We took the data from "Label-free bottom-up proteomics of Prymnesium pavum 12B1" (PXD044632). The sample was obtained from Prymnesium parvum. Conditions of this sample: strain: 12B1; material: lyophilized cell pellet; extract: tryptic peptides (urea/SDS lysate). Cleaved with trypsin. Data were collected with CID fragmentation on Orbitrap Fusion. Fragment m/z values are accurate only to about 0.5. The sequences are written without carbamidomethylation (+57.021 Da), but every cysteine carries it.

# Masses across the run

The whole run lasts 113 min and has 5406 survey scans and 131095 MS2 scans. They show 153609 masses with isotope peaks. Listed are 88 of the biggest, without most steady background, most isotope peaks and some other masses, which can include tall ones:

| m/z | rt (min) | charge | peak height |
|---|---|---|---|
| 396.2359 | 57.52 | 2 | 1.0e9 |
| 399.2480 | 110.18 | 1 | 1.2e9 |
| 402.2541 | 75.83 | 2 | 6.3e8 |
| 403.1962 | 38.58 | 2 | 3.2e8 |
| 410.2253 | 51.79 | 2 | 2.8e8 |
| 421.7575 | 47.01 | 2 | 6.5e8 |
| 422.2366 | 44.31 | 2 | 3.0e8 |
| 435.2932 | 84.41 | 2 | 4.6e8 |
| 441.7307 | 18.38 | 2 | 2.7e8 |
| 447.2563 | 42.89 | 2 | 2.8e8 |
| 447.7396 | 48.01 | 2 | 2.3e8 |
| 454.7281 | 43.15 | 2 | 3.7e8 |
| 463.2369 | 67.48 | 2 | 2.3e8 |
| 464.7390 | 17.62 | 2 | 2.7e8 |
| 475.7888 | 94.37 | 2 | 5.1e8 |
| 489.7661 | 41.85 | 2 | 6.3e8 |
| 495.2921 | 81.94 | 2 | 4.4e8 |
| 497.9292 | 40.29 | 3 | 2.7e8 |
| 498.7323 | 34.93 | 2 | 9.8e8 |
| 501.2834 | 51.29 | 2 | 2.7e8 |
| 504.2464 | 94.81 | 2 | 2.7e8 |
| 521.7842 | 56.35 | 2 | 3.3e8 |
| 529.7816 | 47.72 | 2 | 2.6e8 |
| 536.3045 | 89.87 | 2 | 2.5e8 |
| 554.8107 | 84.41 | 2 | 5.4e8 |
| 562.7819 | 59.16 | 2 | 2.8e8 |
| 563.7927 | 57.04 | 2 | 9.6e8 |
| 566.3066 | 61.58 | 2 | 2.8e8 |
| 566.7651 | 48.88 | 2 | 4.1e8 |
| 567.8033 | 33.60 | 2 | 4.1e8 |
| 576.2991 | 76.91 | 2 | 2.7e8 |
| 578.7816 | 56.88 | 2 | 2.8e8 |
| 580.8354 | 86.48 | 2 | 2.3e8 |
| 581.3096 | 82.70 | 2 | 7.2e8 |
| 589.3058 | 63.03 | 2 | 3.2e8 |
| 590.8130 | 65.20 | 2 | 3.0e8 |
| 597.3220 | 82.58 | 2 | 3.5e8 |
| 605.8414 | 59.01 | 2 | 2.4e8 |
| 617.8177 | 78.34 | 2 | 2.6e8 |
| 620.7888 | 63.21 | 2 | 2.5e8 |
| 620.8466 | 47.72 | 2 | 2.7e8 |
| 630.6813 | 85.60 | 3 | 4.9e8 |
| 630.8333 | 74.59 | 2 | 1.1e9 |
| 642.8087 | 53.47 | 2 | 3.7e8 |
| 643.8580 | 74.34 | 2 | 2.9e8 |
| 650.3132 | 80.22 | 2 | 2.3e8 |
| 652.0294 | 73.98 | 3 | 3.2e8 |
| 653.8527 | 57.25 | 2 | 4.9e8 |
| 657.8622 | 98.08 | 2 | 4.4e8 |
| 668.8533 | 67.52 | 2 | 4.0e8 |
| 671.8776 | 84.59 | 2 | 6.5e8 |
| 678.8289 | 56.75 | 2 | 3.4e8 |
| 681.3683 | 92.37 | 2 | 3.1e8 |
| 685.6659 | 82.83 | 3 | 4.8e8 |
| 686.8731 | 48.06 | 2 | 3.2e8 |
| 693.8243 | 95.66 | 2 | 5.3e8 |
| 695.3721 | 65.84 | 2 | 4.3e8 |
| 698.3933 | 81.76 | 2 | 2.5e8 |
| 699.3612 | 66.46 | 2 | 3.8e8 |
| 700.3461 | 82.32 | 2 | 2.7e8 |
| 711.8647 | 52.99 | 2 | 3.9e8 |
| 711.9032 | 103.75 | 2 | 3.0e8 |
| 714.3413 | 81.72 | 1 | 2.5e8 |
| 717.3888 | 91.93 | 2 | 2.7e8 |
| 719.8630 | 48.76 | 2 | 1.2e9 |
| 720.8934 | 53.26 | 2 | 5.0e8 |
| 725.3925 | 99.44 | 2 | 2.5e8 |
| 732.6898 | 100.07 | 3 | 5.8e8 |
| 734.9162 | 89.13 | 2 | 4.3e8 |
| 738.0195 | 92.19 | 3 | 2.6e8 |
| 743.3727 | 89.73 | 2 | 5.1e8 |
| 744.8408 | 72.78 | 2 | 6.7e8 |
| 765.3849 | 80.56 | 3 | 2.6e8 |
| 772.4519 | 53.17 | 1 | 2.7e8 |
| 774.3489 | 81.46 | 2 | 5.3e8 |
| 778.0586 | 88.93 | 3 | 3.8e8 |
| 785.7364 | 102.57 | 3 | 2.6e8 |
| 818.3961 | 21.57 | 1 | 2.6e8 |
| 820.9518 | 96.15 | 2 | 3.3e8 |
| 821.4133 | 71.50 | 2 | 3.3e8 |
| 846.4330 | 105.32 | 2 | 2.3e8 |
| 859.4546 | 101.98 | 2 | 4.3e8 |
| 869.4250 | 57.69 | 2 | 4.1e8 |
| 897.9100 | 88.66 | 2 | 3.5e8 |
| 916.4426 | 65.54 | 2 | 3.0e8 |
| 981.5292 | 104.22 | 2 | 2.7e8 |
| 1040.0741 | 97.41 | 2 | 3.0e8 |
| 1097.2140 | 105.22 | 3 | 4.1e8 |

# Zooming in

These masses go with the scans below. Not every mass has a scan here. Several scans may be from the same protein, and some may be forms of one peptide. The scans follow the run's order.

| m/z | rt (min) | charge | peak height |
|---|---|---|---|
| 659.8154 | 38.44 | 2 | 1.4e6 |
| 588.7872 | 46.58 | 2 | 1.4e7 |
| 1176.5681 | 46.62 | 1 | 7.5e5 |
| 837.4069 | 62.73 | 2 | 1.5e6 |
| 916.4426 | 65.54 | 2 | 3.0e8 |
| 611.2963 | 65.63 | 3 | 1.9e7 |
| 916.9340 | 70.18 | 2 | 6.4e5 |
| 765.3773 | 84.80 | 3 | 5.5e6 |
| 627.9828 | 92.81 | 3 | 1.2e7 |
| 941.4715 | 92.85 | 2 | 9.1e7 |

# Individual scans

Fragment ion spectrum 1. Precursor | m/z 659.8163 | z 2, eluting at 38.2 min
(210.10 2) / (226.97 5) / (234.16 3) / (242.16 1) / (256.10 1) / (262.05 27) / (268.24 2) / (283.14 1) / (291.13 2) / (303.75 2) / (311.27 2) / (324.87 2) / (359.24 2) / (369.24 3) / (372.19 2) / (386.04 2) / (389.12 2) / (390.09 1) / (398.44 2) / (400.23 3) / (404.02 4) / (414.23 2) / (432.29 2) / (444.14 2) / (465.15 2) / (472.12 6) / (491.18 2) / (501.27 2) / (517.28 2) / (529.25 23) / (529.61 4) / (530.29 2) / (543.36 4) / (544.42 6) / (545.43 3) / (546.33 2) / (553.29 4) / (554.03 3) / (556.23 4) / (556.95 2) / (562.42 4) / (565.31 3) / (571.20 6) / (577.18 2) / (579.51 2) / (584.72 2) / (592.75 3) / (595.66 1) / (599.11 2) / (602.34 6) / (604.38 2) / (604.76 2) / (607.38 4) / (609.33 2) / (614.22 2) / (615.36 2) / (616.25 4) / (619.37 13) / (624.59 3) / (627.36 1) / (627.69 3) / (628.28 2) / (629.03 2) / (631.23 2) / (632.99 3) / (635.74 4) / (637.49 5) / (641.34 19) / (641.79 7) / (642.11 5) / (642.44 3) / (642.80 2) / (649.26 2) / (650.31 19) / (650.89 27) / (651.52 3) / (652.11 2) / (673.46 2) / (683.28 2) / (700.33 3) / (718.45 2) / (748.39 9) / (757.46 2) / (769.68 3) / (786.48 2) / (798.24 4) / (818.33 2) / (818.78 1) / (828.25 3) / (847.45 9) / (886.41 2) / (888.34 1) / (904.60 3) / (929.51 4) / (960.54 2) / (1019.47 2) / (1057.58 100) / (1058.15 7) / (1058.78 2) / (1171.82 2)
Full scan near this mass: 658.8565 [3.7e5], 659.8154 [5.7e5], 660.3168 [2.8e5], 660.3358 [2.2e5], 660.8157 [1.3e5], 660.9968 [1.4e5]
Assignment: TCPIVEGASEGAK 0.99
Source protein: Uncharacterized protein (AB1Y20_017967, A0AB34JM48)
Fragment ions: {"619.37": "y7+", "748.39": "y8+", "847.45": "y9+", "960.54": "y10+", "1057.58": "y11+", "529.25": "y11++", "609.33": "y12++", "262.05": "b2+", "700.33": "b6+", "602.34": "y7-NH3+", "553.29": "b5-H2O+", "234.16": "a2+", "543.36": "a5+", "650.89": "precursor-H2O++"}

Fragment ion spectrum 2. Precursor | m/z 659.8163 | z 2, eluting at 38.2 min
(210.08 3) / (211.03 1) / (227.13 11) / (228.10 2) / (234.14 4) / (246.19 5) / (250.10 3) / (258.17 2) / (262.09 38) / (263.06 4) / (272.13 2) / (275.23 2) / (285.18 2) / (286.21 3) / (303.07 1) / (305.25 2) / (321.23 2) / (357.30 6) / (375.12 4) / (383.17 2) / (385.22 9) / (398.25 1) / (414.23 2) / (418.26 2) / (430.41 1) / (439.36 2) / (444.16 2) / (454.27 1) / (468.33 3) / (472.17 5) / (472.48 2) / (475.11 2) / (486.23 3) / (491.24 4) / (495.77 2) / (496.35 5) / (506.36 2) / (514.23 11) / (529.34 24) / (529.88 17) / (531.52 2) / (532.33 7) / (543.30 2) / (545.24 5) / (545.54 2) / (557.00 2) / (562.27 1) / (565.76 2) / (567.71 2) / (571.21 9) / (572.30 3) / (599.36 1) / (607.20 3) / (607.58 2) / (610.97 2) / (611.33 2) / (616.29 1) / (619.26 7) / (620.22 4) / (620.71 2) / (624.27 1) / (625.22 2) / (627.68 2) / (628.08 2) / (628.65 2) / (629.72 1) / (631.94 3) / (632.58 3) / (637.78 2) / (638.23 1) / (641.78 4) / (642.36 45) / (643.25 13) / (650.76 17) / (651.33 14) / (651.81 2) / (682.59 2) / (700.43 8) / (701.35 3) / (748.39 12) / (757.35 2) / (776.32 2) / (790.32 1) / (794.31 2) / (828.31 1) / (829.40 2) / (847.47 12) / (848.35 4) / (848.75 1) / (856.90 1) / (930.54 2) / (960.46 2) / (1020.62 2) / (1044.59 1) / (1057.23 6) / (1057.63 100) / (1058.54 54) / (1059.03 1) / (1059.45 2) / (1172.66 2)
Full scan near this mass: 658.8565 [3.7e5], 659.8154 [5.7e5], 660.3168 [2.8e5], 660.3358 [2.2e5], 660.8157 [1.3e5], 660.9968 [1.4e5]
Same precursor as scan 1 and at about the same time. The peaks in common include scan 1's b2+, b6+, y7+, y8+, y9+, y11+ and y11++.
Assignment: TCPIVEGASEGAK 0.99
Source protein: Uncharacterized protein (AB1Y20_017967, A0AB34JM48)
Fragment ions: {"275.23": "y3+", "491.24": "y5+", "619.26": "y7+", "748.39": "y8+", "847.47": "y9+", "1057.63": "y11+", "529.34": "y11++", "262.09": "b2+", "472.17": "b4+", "571.21": "b5+", "700.43": "b6+", "757.35": "b7+", "258.17": "y3-NH3+", "545.24": "y6-NH3+", "829.40": "y9-H2O+", "234.14": "a2+", "650.76": "precursor-H2O++", "572.30": "b5+ M+1", "620.22": "y7+ M+1", "701.35": "b6+ M+1", "848.35": "y9+ M+1", "1058.54": "y11+ M+1"}

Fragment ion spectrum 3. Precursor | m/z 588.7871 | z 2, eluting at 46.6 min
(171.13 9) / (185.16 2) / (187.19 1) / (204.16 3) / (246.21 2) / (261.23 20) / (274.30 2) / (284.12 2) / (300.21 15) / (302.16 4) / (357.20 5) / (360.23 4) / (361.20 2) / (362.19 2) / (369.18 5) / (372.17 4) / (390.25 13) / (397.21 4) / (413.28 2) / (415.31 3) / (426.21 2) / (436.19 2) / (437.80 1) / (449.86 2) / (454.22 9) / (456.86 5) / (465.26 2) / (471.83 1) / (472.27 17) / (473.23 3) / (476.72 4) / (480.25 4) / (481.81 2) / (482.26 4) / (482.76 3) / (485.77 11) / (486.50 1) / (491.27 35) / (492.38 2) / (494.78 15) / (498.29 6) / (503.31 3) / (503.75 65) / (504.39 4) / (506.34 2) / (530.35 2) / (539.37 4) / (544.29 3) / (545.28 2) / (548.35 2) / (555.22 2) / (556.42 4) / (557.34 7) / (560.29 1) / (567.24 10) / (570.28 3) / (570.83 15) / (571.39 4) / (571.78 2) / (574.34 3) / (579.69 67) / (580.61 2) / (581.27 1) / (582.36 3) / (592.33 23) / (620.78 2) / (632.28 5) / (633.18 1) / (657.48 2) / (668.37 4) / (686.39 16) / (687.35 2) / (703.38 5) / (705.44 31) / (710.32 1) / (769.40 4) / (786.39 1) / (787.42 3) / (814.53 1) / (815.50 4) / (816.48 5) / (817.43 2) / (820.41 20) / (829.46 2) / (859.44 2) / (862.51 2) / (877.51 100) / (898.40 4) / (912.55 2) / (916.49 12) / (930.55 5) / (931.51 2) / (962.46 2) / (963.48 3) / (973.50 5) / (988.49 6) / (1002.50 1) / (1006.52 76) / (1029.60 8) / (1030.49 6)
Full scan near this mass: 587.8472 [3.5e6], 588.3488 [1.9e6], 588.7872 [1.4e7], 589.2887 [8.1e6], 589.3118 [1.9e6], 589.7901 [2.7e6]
Assignment: GIEGDLTTEGGK 0.99
Source protein: Uncharacterized protein (AB1Y20_017967, A0AB34JM48)
Fragment ions: {"204.16": "y2+", "261.23": "y3+", "390.25": "y4+", "491.27": "y5+", "592.33": "y6+", "705.44": "y7+", "820.41": "y8+", "877.51": "y9+", "1006.52": "y10+", "503.75": "y10++", "171.13": "b2+", "300.21": "b3+", "357.20": "b4+", "472.27": "b5+", "686.39": "b7+", "787.42": "b8+", "916.49": "b9+", "973.50": "b10+", "574.34": "y6-H2O+", "859.44": "y9-H2O+", "988.49": "y10-H2O+", "494.78": "y10-H2O++", "454.22": "b5-H2O+", "567.24": "b6-H2O+", "668.37": "b7-H2O+", "769.40": "b8-H2O+", "898.40": "b9-H2O+", "557.34": "a6+", "579.69": "precursor-H2O++", "492.38": "y5+ M+1"}

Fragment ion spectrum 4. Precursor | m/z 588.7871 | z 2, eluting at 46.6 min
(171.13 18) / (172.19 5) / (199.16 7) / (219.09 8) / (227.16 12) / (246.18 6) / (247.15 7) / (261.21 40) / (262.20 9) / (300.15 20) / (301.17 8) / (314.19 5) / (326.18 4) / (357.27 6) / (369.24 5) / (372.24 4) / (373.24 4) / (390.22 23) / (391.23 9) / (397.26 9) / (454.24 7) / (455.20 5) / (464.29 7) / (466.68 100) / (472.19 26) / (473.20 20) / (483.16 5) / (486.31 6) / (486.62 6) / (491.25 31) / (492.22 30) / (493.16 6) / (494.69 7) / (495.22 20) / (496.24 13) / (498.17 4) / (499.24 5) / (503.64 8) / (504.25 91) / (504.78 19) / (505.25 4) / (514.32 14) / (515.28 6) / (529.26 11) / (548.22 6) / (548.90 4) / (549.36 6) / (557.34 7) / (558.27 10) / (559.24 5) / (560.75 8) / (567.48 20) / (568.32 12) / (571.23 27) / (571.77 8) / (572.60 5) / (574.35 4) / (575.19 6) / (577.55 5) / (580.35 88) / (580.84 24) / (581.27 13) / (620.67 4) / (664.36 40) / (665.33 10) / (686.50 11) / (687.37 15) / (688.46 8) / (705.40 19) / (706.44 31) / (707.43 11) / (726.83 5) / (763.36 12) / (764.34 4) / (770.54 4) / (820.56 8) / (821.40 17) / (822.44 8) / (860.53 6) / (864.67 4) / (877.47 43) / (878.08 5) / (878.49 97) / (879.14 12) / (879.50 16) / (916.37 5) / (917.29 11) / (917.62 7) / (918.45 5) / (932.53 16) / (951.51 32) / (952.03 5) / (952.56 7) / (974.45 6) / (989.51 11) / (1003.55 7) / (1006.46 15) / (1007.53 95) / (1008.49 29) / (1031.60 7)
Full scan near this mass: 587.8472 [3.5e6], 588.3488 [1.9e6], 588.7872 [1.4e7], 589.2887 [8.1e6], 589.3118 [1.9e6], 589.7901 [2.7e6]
Same precursor as scan 3 and at about the same time. Shared peaks include that scan's b9+, y3+, y4+, y5+, y7+, y8+, y9+ and y10+.
Assignment: GIEGDLTTEGGK 0.99
Source protein: Uncharacterized protein (AB1Y20_017967, A0AB34JM48)
Fragment ions: {"261.21": "y3+", "390.22": "y4+", "491.25": "y5+", "705.40": "y7+", "820.56": "y8+", "877.47": "y9+", "1006.46": "y10+", "171.13": "b2+", "300.15": "b3+", "357.27": "b4+", "472.19": "b5+", "686.50": "b7+", "916.37": "b9+", "372.24": "y4-H2O+", "574.35": "y6-H2O+", "687.37": "y7-H2O+", "989.51": "y10-NH3+", "454.24": "b5-H2O+", "557.34": "a6+"}

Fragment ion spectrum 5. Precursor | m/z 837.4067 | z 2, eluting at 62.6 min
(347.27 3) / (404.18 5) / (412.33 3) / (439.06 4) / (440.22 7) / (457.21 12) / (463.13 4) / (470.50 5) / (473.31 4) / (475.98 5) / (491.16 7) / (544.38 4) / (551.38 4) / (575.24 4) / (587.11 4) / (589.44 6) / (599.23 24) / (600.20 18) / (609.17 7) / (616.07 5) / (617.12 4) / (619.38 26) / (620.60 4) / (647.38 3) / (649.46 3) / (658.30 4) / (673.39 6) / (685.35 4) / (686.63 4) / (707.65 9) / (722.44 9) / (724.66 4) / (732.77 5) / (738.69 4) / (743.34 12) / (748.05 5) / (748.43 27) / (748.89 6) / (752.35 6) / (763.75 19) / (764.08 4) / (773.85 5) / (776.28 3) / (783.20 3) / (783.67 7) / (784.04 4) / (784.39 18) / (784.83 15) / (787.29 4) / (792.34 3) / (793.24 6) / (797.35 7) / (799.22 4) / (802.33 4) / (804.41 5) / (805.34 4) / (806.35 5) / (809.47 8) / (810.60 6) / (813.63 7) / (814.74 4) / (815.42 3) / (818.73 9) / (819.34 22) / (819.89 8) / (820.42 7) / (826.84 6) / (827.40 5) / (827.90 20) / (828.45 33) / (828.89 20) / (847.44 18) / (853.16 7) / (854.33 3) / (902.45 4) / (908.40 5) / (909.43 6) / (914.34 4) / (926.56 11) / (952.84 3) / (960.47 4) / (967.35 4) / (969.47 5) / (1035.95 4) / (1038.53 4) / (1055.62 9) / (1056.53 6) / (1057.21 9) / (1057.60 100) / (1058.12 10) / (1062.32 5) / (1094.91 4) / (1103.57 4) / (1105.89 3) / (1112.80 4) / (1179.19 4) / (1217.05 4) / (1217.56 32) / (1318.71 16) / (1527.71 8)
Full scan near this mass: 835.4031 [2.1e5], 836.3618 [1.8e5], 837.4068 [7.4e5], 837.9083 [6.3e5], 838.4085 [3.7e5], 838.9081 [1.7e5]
Against scan 1, the neutral mass is about 355.18 Da heavier. Recurring here: that scan's y7+, y8+, y9+ and y11+. Shifted by that mass: scan 1's b6+ to 1055.62 (b10+ here).
Assignment: GLANTCPIVEGASEGAK 0.99
Source protein: Uncharacterized protein (AB1Y20_017967, A0AB34JM48)
Fragment ions: {"619.38": "y7+", "748.43": "y8+", "847.44": "y9+", "1057.60": "y11+", "1217.56": "y12+", "1318.71": "y13+", "457.21": "b5+", "827.40": "b8+", "926.56": "b9+", "1055.62": "b10+", "1527.71": "b16+", "473.31": "y5-H2O+", "544.38": "y6-H2O+", "440.22": "b5-NH3+", "599.23": "b6-H2O+", "809.47": "b8-H2O+", "909.43": "b9-NH3+", "1038.53": "b10-NH3+", "589.44": "a6+", "828.45": "precursor-H2O++", "1056.53": "b10+ M+1"}

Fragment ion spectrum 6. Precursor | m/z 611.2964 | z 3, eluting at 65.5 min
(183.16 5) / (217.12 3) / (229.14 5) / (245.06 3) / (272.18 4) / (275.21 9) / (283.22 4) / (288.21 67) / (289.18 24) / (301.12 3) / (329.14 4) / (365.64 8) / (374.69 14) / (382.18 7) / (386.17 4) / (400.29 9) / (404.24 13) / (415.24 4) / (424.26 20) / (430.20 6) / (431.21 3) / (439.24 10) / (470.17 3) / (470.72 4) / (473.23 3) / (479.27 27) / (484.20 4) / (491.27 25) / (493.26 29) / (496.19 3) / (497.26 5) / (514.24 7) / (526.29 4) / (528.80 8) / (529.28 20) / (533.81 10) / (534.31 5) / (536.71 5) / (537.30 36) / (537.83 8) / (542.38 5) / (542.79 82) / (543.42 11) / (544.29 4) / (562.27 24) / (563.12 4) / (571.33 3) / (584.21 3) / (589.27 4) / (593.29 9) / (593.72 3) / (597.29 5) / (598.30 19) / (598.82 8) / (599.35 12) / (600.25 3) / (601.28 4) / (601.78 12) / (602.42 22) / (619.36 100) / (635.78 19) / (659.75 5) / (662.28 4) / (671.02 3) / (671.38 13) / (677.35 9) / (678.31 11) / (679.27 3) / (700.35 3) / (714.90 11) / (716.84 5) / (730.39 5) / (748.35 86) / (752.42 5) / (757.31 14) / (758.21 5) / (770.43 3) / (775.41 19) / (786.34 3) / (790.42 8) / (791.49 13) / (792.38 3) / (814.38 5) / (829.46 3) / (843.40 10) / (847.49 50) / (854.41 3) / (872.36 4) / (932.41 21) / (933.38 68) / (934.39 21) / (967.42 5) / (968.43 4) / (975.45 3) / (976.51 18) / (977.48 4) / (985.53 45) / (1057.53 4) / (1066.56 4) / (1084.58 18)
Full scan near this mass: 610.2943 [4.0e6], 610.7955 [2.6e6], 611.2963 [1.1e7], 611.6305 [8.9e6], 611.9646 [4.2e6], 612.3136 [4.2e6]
Relative to scan 5, this peptide measures about 158.07 Da heavier. The peaks in common include scan 5's y7+, y8+, y9+ and y11+. Shifted by that mass: that scan's b8+ to 985.53 (b10+ here), b9+ to 1084.58 (b11+ here).
Assignment: GTGLANTCPIVEGASEGAK 0.99
Source protein: Uncharacterized protein (AB1Y20_017967, A0AB34JM48)
Fragment ions: {"275.21": "y3+", "404.24": "y4+", "491.27": "y5+", "562.27": "y6+", "619.36": "y7+", "748.35": "y8+", "374.69": "y8++", "847.49": "y9+", "424.26": "y9++", "1057.53": "y11+", "529.28": "y11++", "716.84": "y14++", "752.42": "y15++", "329.14": "b4+", "400.29": "b5+", "514.24": "b6+", "775.41": "b8+", "872.36": "b9+", "985.53": "b10+", "493.26": "b10++", "1084.58": "b11+", "542.79": "b11++", "635.78": "b13++", "671.38": "b14++", "714.90": "b15++", "843.40": "b18++", "473.23": "y5-H2O+", "601.28": "y7-H2O+", "730.39": "y8-H2O+", "497.26": "b6-NH3+", "597.29": "b7-H2O+", "757.31": "b8-H2O+", "854.41": "b9-H2O+", "1066.56": "b11-H2O+", "533.81": "b11-H2O++", "598.30": "b7-NH3+ or b12-H2O++", "563.12": "y6+ M+1", "758.21": "b8-H2O+ M+1"}

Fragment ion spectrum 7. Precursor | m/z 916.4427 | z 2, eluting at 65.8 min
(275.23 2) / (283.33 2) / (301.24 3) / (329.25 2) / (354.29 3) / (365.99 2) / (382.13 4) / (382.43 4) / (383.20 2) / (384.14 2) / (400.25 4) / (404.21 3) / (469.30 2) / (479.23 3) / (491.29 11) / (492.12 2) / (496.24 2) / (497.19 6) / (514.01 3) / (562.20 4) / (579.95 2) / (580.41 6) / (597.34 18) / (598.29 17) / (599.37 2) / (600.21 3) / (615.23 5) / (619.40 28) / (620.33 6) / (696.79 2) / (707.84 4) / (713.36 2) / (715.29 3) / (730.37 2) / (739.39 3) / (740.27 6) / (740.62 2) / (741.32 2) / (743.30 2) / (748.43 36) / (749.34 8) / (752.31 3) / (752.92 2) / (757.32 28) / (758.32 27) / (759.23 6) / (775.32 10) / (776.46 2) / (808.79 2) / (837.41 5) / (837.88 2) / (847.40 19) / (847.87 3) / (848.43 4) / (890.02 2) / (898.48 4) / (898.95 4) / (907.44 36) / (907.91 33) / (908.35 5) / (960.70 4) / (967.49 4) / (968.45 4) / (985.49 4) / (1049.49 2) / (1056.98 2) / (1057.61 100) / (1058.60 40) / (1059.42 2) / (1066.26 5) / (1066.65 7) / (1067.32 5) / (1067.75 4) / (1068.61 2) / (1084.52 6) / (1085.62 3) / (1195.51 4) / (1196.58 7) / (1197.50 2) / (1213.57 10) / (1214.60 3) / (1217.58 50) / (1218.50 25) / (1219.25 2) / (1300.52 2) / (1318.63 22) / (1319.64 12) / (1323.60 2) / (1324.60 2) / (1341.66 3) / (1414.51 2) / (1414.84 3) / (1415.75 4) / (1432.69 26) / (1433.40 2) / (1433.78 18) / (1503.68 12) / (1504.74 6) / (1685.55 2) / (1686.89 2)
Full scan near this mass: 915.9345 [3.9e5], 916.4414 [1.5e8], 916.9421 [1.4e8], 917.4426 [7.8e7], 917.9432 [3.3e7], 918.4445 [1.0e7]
The same neutral mass as scan 6, at another charge and at about the same time. The peaks in common include that scan's y3+, y4+, y5+, y6+, y7+, y8+, y9+ and y11+.
Assignment: GTGLANTCPIVEGASEGAK 0.99
Source protein: Uncharacterized protein (AB1Y20_017967, A0AB34JM48)
Fragment ions: {"275.23": "y3+", "404.21": "y4+", "491.29": "y5+", "562.20": "y6+", "619.40": "y7+", "748.43": "y8+", "847.40": "y9+", "1057.61": "y11+", "1217.58": "y12+", "1318.63": "y13+", "1432.69": "y14+", "1503.68": "y15+", "837.41": "y17++", "329.25": "b4+", "400.25": "b5+", "615.23": "b7+", "775.32": "b8+", "985.49": "b10+", "1084.52": "b11+", "1213.57": "b12+", "1341.66": "b14+", "730.37": "y8-H2O+", "1415.75": "y14-NH3+", "382.13": "b5-H2O+", "496.24": "b6-H2O+", "497.19": "b6-NH3+", "597.34": "b7-H2O+", "757.32": "b8-H2O+", "967.49": "b10-H2O+", "1066.65": "b11-H2O+", "1195.51": "b12-H2O+", "1196.58": "b12-NH3+", "1323.60": "b14-H2O+", "301.24": "a4+", "907.44": "precursor-H2O++", "492.12": "y5+ M+1", "620.33": "y7+ M+1", "749.34": "y8+ M+1", "776.46": "b8+ M+1", "1058.60": "y11+ M+1", "1085.62": "b11+ M+1", "1197.50": "b12-NH3+ M+1", "1214.60": "b12+ M+1", "1218.50": "y12+ M+1", "1319.64": "y13+ M+1", "1504.74": "y15+ M+1"}

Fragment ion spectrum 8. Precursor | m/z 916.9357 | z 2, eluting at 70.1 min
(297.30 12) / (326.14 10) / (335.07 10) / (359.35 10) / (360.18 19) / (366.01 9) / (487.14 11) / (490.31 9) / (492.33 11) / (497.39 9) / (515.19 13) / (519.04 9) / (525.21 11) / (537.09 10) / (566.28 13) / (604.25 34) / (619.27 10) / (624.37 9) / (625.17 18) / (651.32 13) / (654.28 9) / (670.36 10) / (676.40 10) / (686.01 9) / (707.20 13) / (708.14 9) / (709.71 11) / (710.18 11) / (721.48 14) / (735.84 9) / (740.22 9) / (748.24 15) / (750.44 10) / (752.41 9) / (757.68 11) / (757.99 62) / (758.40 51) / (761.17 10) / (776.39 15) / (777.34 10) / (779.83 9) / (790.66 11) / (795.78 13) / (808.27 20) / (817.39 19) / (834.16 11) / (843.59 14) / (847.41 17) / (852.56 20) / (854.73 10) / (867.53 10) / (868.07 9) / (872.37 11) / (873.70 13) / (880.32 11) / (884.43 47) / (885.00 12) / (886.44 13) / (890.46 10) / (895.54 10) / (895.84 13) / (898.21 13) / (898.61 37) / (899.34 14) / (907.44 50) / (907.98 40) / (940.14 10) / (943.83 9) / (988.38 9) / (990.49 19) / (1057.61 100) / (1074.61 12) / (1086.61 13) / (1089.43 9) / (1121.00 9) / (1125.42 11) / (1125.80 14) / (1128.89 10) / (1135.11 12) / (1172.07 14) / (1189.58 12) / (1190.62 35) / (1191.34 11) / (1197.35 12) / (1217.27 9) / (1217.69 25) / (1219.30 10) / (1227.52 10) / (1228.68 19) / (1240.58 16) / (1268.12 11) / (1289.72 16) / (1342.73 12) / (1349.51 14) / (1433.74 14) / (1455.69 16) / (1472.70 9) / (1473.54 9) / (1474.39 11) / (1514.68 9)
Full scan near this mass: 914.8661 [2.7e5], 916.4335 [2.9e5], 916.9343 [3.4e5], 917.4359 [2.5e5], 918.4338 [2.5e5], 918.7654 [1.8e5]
Compared with scan 7, the neutral mass is about 0.99 Da heavier. Shared peaks include that scan's y7+, y9+, y11+ and y12+.
Assignment: GTGLAN(+0.98)TCPIVEGASEGAK 0.98
Source protein: Uncharacterized protein (AB1Y20_017967, A0AB34JM48)
Fragment ions: {"619.27": "y7+", "847.41": "y9+", "1057.61": "y11+", "1217.69": "y12+", "1433.74": "y14+", "515.19": "b6+", "776.39": "b8+", "1342.73": "b14+", "758.40": "b8-H2O+", "907.44": "precursor-H2O++"}

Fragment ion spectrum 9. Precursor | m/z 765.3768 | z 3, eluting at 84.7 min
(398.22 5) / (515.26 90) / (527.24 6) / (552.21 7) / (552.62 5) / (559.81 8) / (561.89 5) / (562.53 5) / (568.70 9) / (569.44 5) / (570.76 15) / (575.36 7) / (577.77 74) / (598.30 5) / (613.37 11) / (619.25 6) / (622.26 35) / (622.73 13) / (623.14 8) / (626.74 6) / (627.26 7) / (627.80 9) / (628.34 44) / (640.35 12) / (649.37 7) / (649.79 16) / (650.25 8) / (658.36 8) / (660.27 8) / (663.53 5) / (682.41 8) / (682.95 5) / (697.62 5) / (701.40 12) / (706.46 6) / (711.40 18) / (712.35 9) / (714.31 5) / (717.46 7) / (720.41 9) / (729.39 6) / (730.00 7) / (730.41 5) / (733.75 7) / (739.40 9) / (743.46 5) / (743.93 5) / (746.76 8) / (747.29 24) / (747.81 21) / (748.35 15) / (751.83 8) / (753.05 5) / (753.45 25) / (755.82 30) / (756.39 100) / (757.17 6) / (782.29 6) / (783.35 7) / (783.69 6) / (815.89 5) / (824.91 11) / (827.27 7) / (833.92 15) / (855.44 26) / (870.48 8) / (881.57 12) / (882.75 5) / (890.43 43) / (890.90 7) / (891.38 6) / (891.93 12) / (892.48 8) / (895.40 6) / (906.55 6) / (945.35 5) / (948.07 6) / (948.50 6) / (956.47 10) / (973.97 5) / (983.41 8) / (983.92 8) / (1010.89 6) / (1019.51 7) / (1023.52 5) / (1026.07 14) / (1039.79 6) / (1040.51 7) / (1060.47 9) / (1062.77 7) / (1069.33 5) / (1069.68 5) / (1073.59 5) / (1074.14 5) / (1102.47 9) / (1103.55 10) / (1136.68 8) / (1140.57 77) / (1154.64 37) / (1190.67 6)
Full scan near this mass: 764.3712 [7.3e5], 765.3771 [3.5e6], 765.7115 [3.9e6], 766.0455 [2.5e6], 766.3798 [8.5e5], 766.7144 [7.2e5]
Assignment: FTEKDGIDYAPTTVQLPGGER 0.99
Source protein: Uncharacterized protein (AB1Y20_017967, A0AB34JM48)
Fragment ions: {"515.26": "y5+", "628.34": "y6+", "756.39": "y7+", "855.44": "y8+", "956.47": "y9+", "1154.64": "y11+", "577.77": "y11++", "613.37": "y12++", "1023.52": "y19++", "1074.14": "y20++", "1140.57": "b10+", "570.76": "b10++", "619.25": "b11++", "720.41": "b13++", "833.92": "b15++", "890.43": "b16++", "1060.47": "b20++", "739.40": "y7-NH3+", "660.27": "b6-H2O+", "711.40": "b13-H2O++", "824.91": "b15-H2O++", "881.57": "b16-H2O++"}

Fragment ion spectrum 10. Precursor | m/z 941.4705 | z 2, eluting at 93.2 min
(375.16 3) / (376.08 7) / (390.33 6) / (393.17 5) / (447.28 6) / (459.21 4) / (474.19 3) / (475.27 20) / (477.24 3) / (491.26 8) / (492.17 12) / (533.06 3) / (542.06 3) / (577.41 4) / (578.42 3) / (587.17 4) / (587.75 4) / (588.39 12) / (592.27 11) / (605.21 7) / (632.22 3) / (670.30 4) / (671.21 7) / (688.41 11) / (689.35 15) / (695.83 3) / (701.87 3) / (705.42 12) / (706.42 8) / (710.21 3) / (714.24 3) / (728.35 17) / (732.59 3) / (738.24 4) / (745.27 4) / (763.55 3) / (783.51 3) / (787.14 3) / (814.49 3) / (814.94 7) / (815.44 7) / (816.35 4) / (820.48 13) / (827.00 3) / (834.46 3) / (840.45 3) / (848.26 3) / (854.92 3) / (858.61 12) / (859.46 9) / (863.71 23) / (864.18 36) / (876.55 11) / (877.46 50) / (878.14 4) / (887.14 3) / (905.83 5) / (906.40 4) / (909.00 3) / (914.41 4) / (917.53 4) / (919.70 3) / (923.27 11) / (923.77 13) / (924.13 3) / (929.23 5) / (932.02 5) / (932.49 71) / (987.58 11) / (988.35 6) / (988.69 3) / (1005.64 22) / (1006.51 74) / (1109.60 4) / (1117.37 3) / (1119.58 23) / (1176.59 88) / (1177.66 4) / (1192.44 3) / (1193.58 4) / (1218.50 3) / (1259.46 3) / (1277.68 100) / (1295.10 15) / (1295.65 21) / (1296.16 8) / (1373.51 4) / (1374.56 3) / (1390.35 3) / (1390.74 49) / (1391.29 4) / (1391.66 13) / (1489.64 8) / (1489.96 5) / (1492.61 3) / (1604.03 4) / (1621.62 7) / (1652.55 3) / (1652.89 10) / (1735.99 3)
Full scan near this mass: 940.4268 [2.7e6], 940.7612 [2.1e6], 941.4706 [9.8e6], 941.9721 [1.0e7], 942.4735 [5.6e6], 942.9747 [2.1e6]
Relative to scan 3, the neutral mass is about 705.37 Da heavier. The peaks in common include that scan's y4+, y5+, y6+, y7+, y8+, y9+ and y10+. Moved by the same mass: that scan's b2+ to 876.55 (b8+ here), b3+ to 1005.64 (b9+ here), b5+ to 1177.66 (b11+ here).
Assignment: QTYVLTGIEGDLTTEGGK 0.99
Source protein: Uncharacterized protein (AB1Y20_017967, A0AB34JM48)
Fragment ions: {"390.33": "y4+", "491.26": "y5+", "592.27": "y6+", "705.42": "y7+", "820.48": "y8+", "877.46": "y9+", "1006.51": "y10+", "1119.58": "y11+", "1176.59": "y12+", "1277.68": "y13+", "1390.74": "y14+", "1489.64": "y15+", "1652.89": "y16+", "827.00": "y16++", "393.17": "b3+", "492.17": "b4+", "706.42": "b6+", "763.55": "b7+", "876.55": "b8+", "1005.64": "b9+", "1177.66": "b11+", "375.16": "b3-H2O+", "475.27": "b4-NH3+", "588.39": "b5-NH3+", "689.35": "b6-NH3+", "858.61": "b8-H2O+", "987.58": "b9-H2O+", "577.41": "a5+", "688.41": "b6-H2O+ or y7-NH3+", "932.49": "precursor-H2O++"}

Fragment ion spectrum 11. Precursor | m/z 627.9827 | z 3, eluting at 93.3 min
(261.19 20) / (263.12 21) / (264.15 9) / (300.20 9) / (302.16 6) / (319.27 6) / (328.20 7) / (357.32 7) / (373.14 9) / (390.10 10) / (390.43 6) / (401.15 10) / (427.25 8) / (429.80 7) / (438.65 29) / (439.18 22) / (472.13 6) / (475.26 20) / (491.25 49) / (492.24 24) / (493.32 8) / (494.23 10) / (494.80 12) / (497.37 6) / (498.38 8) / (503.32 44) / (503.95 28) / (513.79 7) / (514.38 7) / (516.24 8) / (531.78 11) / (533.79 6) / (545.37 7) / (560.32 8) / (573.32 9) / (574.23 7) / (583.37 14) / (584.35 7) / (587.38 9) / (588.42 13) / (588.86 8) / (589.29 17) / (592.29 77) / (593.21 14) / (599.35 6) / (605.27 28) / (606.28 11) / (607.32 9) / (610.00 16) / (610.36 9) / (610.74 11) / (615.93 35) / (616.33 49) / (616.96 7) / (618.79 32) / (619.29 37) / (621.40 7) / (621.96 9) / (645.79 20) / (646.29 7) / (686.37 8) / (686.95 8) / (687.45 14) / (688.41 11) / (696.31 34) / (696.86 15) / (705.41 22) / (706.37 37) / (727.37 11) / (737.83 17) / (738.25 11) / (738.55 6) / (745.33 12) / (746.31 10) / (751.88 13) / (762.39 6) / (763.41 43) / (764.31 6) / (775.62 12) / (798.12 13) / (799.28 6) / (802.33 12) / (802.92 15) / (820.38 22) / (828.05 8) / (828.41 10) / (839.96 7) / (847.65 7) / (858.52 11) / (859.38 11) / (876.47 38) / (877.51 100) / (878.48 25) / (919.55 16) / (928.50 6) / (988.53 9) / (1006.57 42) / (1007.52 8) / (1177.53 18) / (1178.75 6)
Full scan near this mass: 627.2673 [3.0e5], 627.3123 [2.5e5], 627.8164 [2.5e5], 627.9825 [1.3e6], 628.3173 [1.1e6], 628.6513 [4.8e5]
Same neutral mass as scan 10, in a different charge state and at about the same time. Recurring here: that scan's b8+, b11+, y4+, y5+, y6+, y7+, y8+ and y10+.
Assignment: QTYVLTGIEGDLTTEGGK 0.99
Source protein: Uncharacterized protein (AB1Y20_017967, A0AB34JM48)
Fragment ions: {"261.19": "y3+", "390.10": "y4+", "491.25": "y5+", "592.29": "y6+", "705.41": "y7+", "820.38": "y8+", "439.18": "y9++", "1006.57": "y10+", "503.95": "y10++", "560.32": "y11++", "588.86": "y12++", "605.27": "b5+", "706.37": "b6+", "763.41": "b7+", "876.47": "b8+", "503.32": "b9++", "531.78": "b10++", "1177.53": "b11+", "645.79": "b12++", "839.96": "b16++", "373.14": "y4-NH3+", "475.26": "b4-NH3+", "858.52": "b8-H2O+", "737.83": "b14-H2O++", "696.31": "b13++ or y14++", "745.33": "y15++ or b7-H2O+", "877.51": "y17++ or y9+", "593.21": "y6+ M+1", "606.28": "b5+ M+1", "764.31": "b7+ M+1", "1007.52": "y10+ M+1"}

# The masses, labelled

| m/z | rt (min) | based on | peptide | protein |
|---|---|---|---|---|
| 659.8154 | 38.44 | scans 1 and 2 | TCPIVEGASEGAK | Uncharacterized protein (A0AB34JM48) |
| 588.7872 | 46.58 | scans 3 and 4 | GIEGDLTTEGGK | Uncharacterized protein (A0AB34JM48) |
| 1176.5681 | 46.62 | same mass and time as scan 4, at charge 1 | GIEGDLTTEGGK | Uncharacterized protein (A0AB34JM48) |
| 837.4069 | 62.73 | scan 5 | GLANTCPIVEGASEGAK | Uncharacterized protein (A0AB34JM48) |
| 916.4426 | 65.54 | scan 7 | GTGLANTCPIVEGASEGAK | Uncharacterized protein (A0AB34JM48) |
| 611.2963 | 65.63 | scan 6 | GTGLANTCPIVEGASEGAK | Uncharacterized protein (A0AB34JM48) |
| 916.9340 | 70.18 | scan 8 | GTGLAN(+0.98)TCPIVEGASEGAK | Uncharacterized protein (A0AB34JM48) |
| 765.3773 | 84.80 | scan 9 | FTEKDGIDYAPTTVQLPGGER | Uncharacterized protein (A0AB34JM48) |
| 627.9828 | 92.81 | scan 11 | QTYVLTGIEGDLTTEGGK | Uncharacterized protein (A0AB34JM48) |
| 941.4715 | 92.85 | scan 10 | QTYVLTGIEGDLTTEGGK | Uncharacterized protein (A0AB34JM48) |

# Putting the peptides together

- Scans 1, 2, 3, 4, 5, 6, 7, 8, 9, 10 and 11: 6 peptides of Uncharacterized protein (AB1Y20_017967, A0AB34JM48). These scans cover residues 74-92, 138-155 and 158-178 of its 312 residues.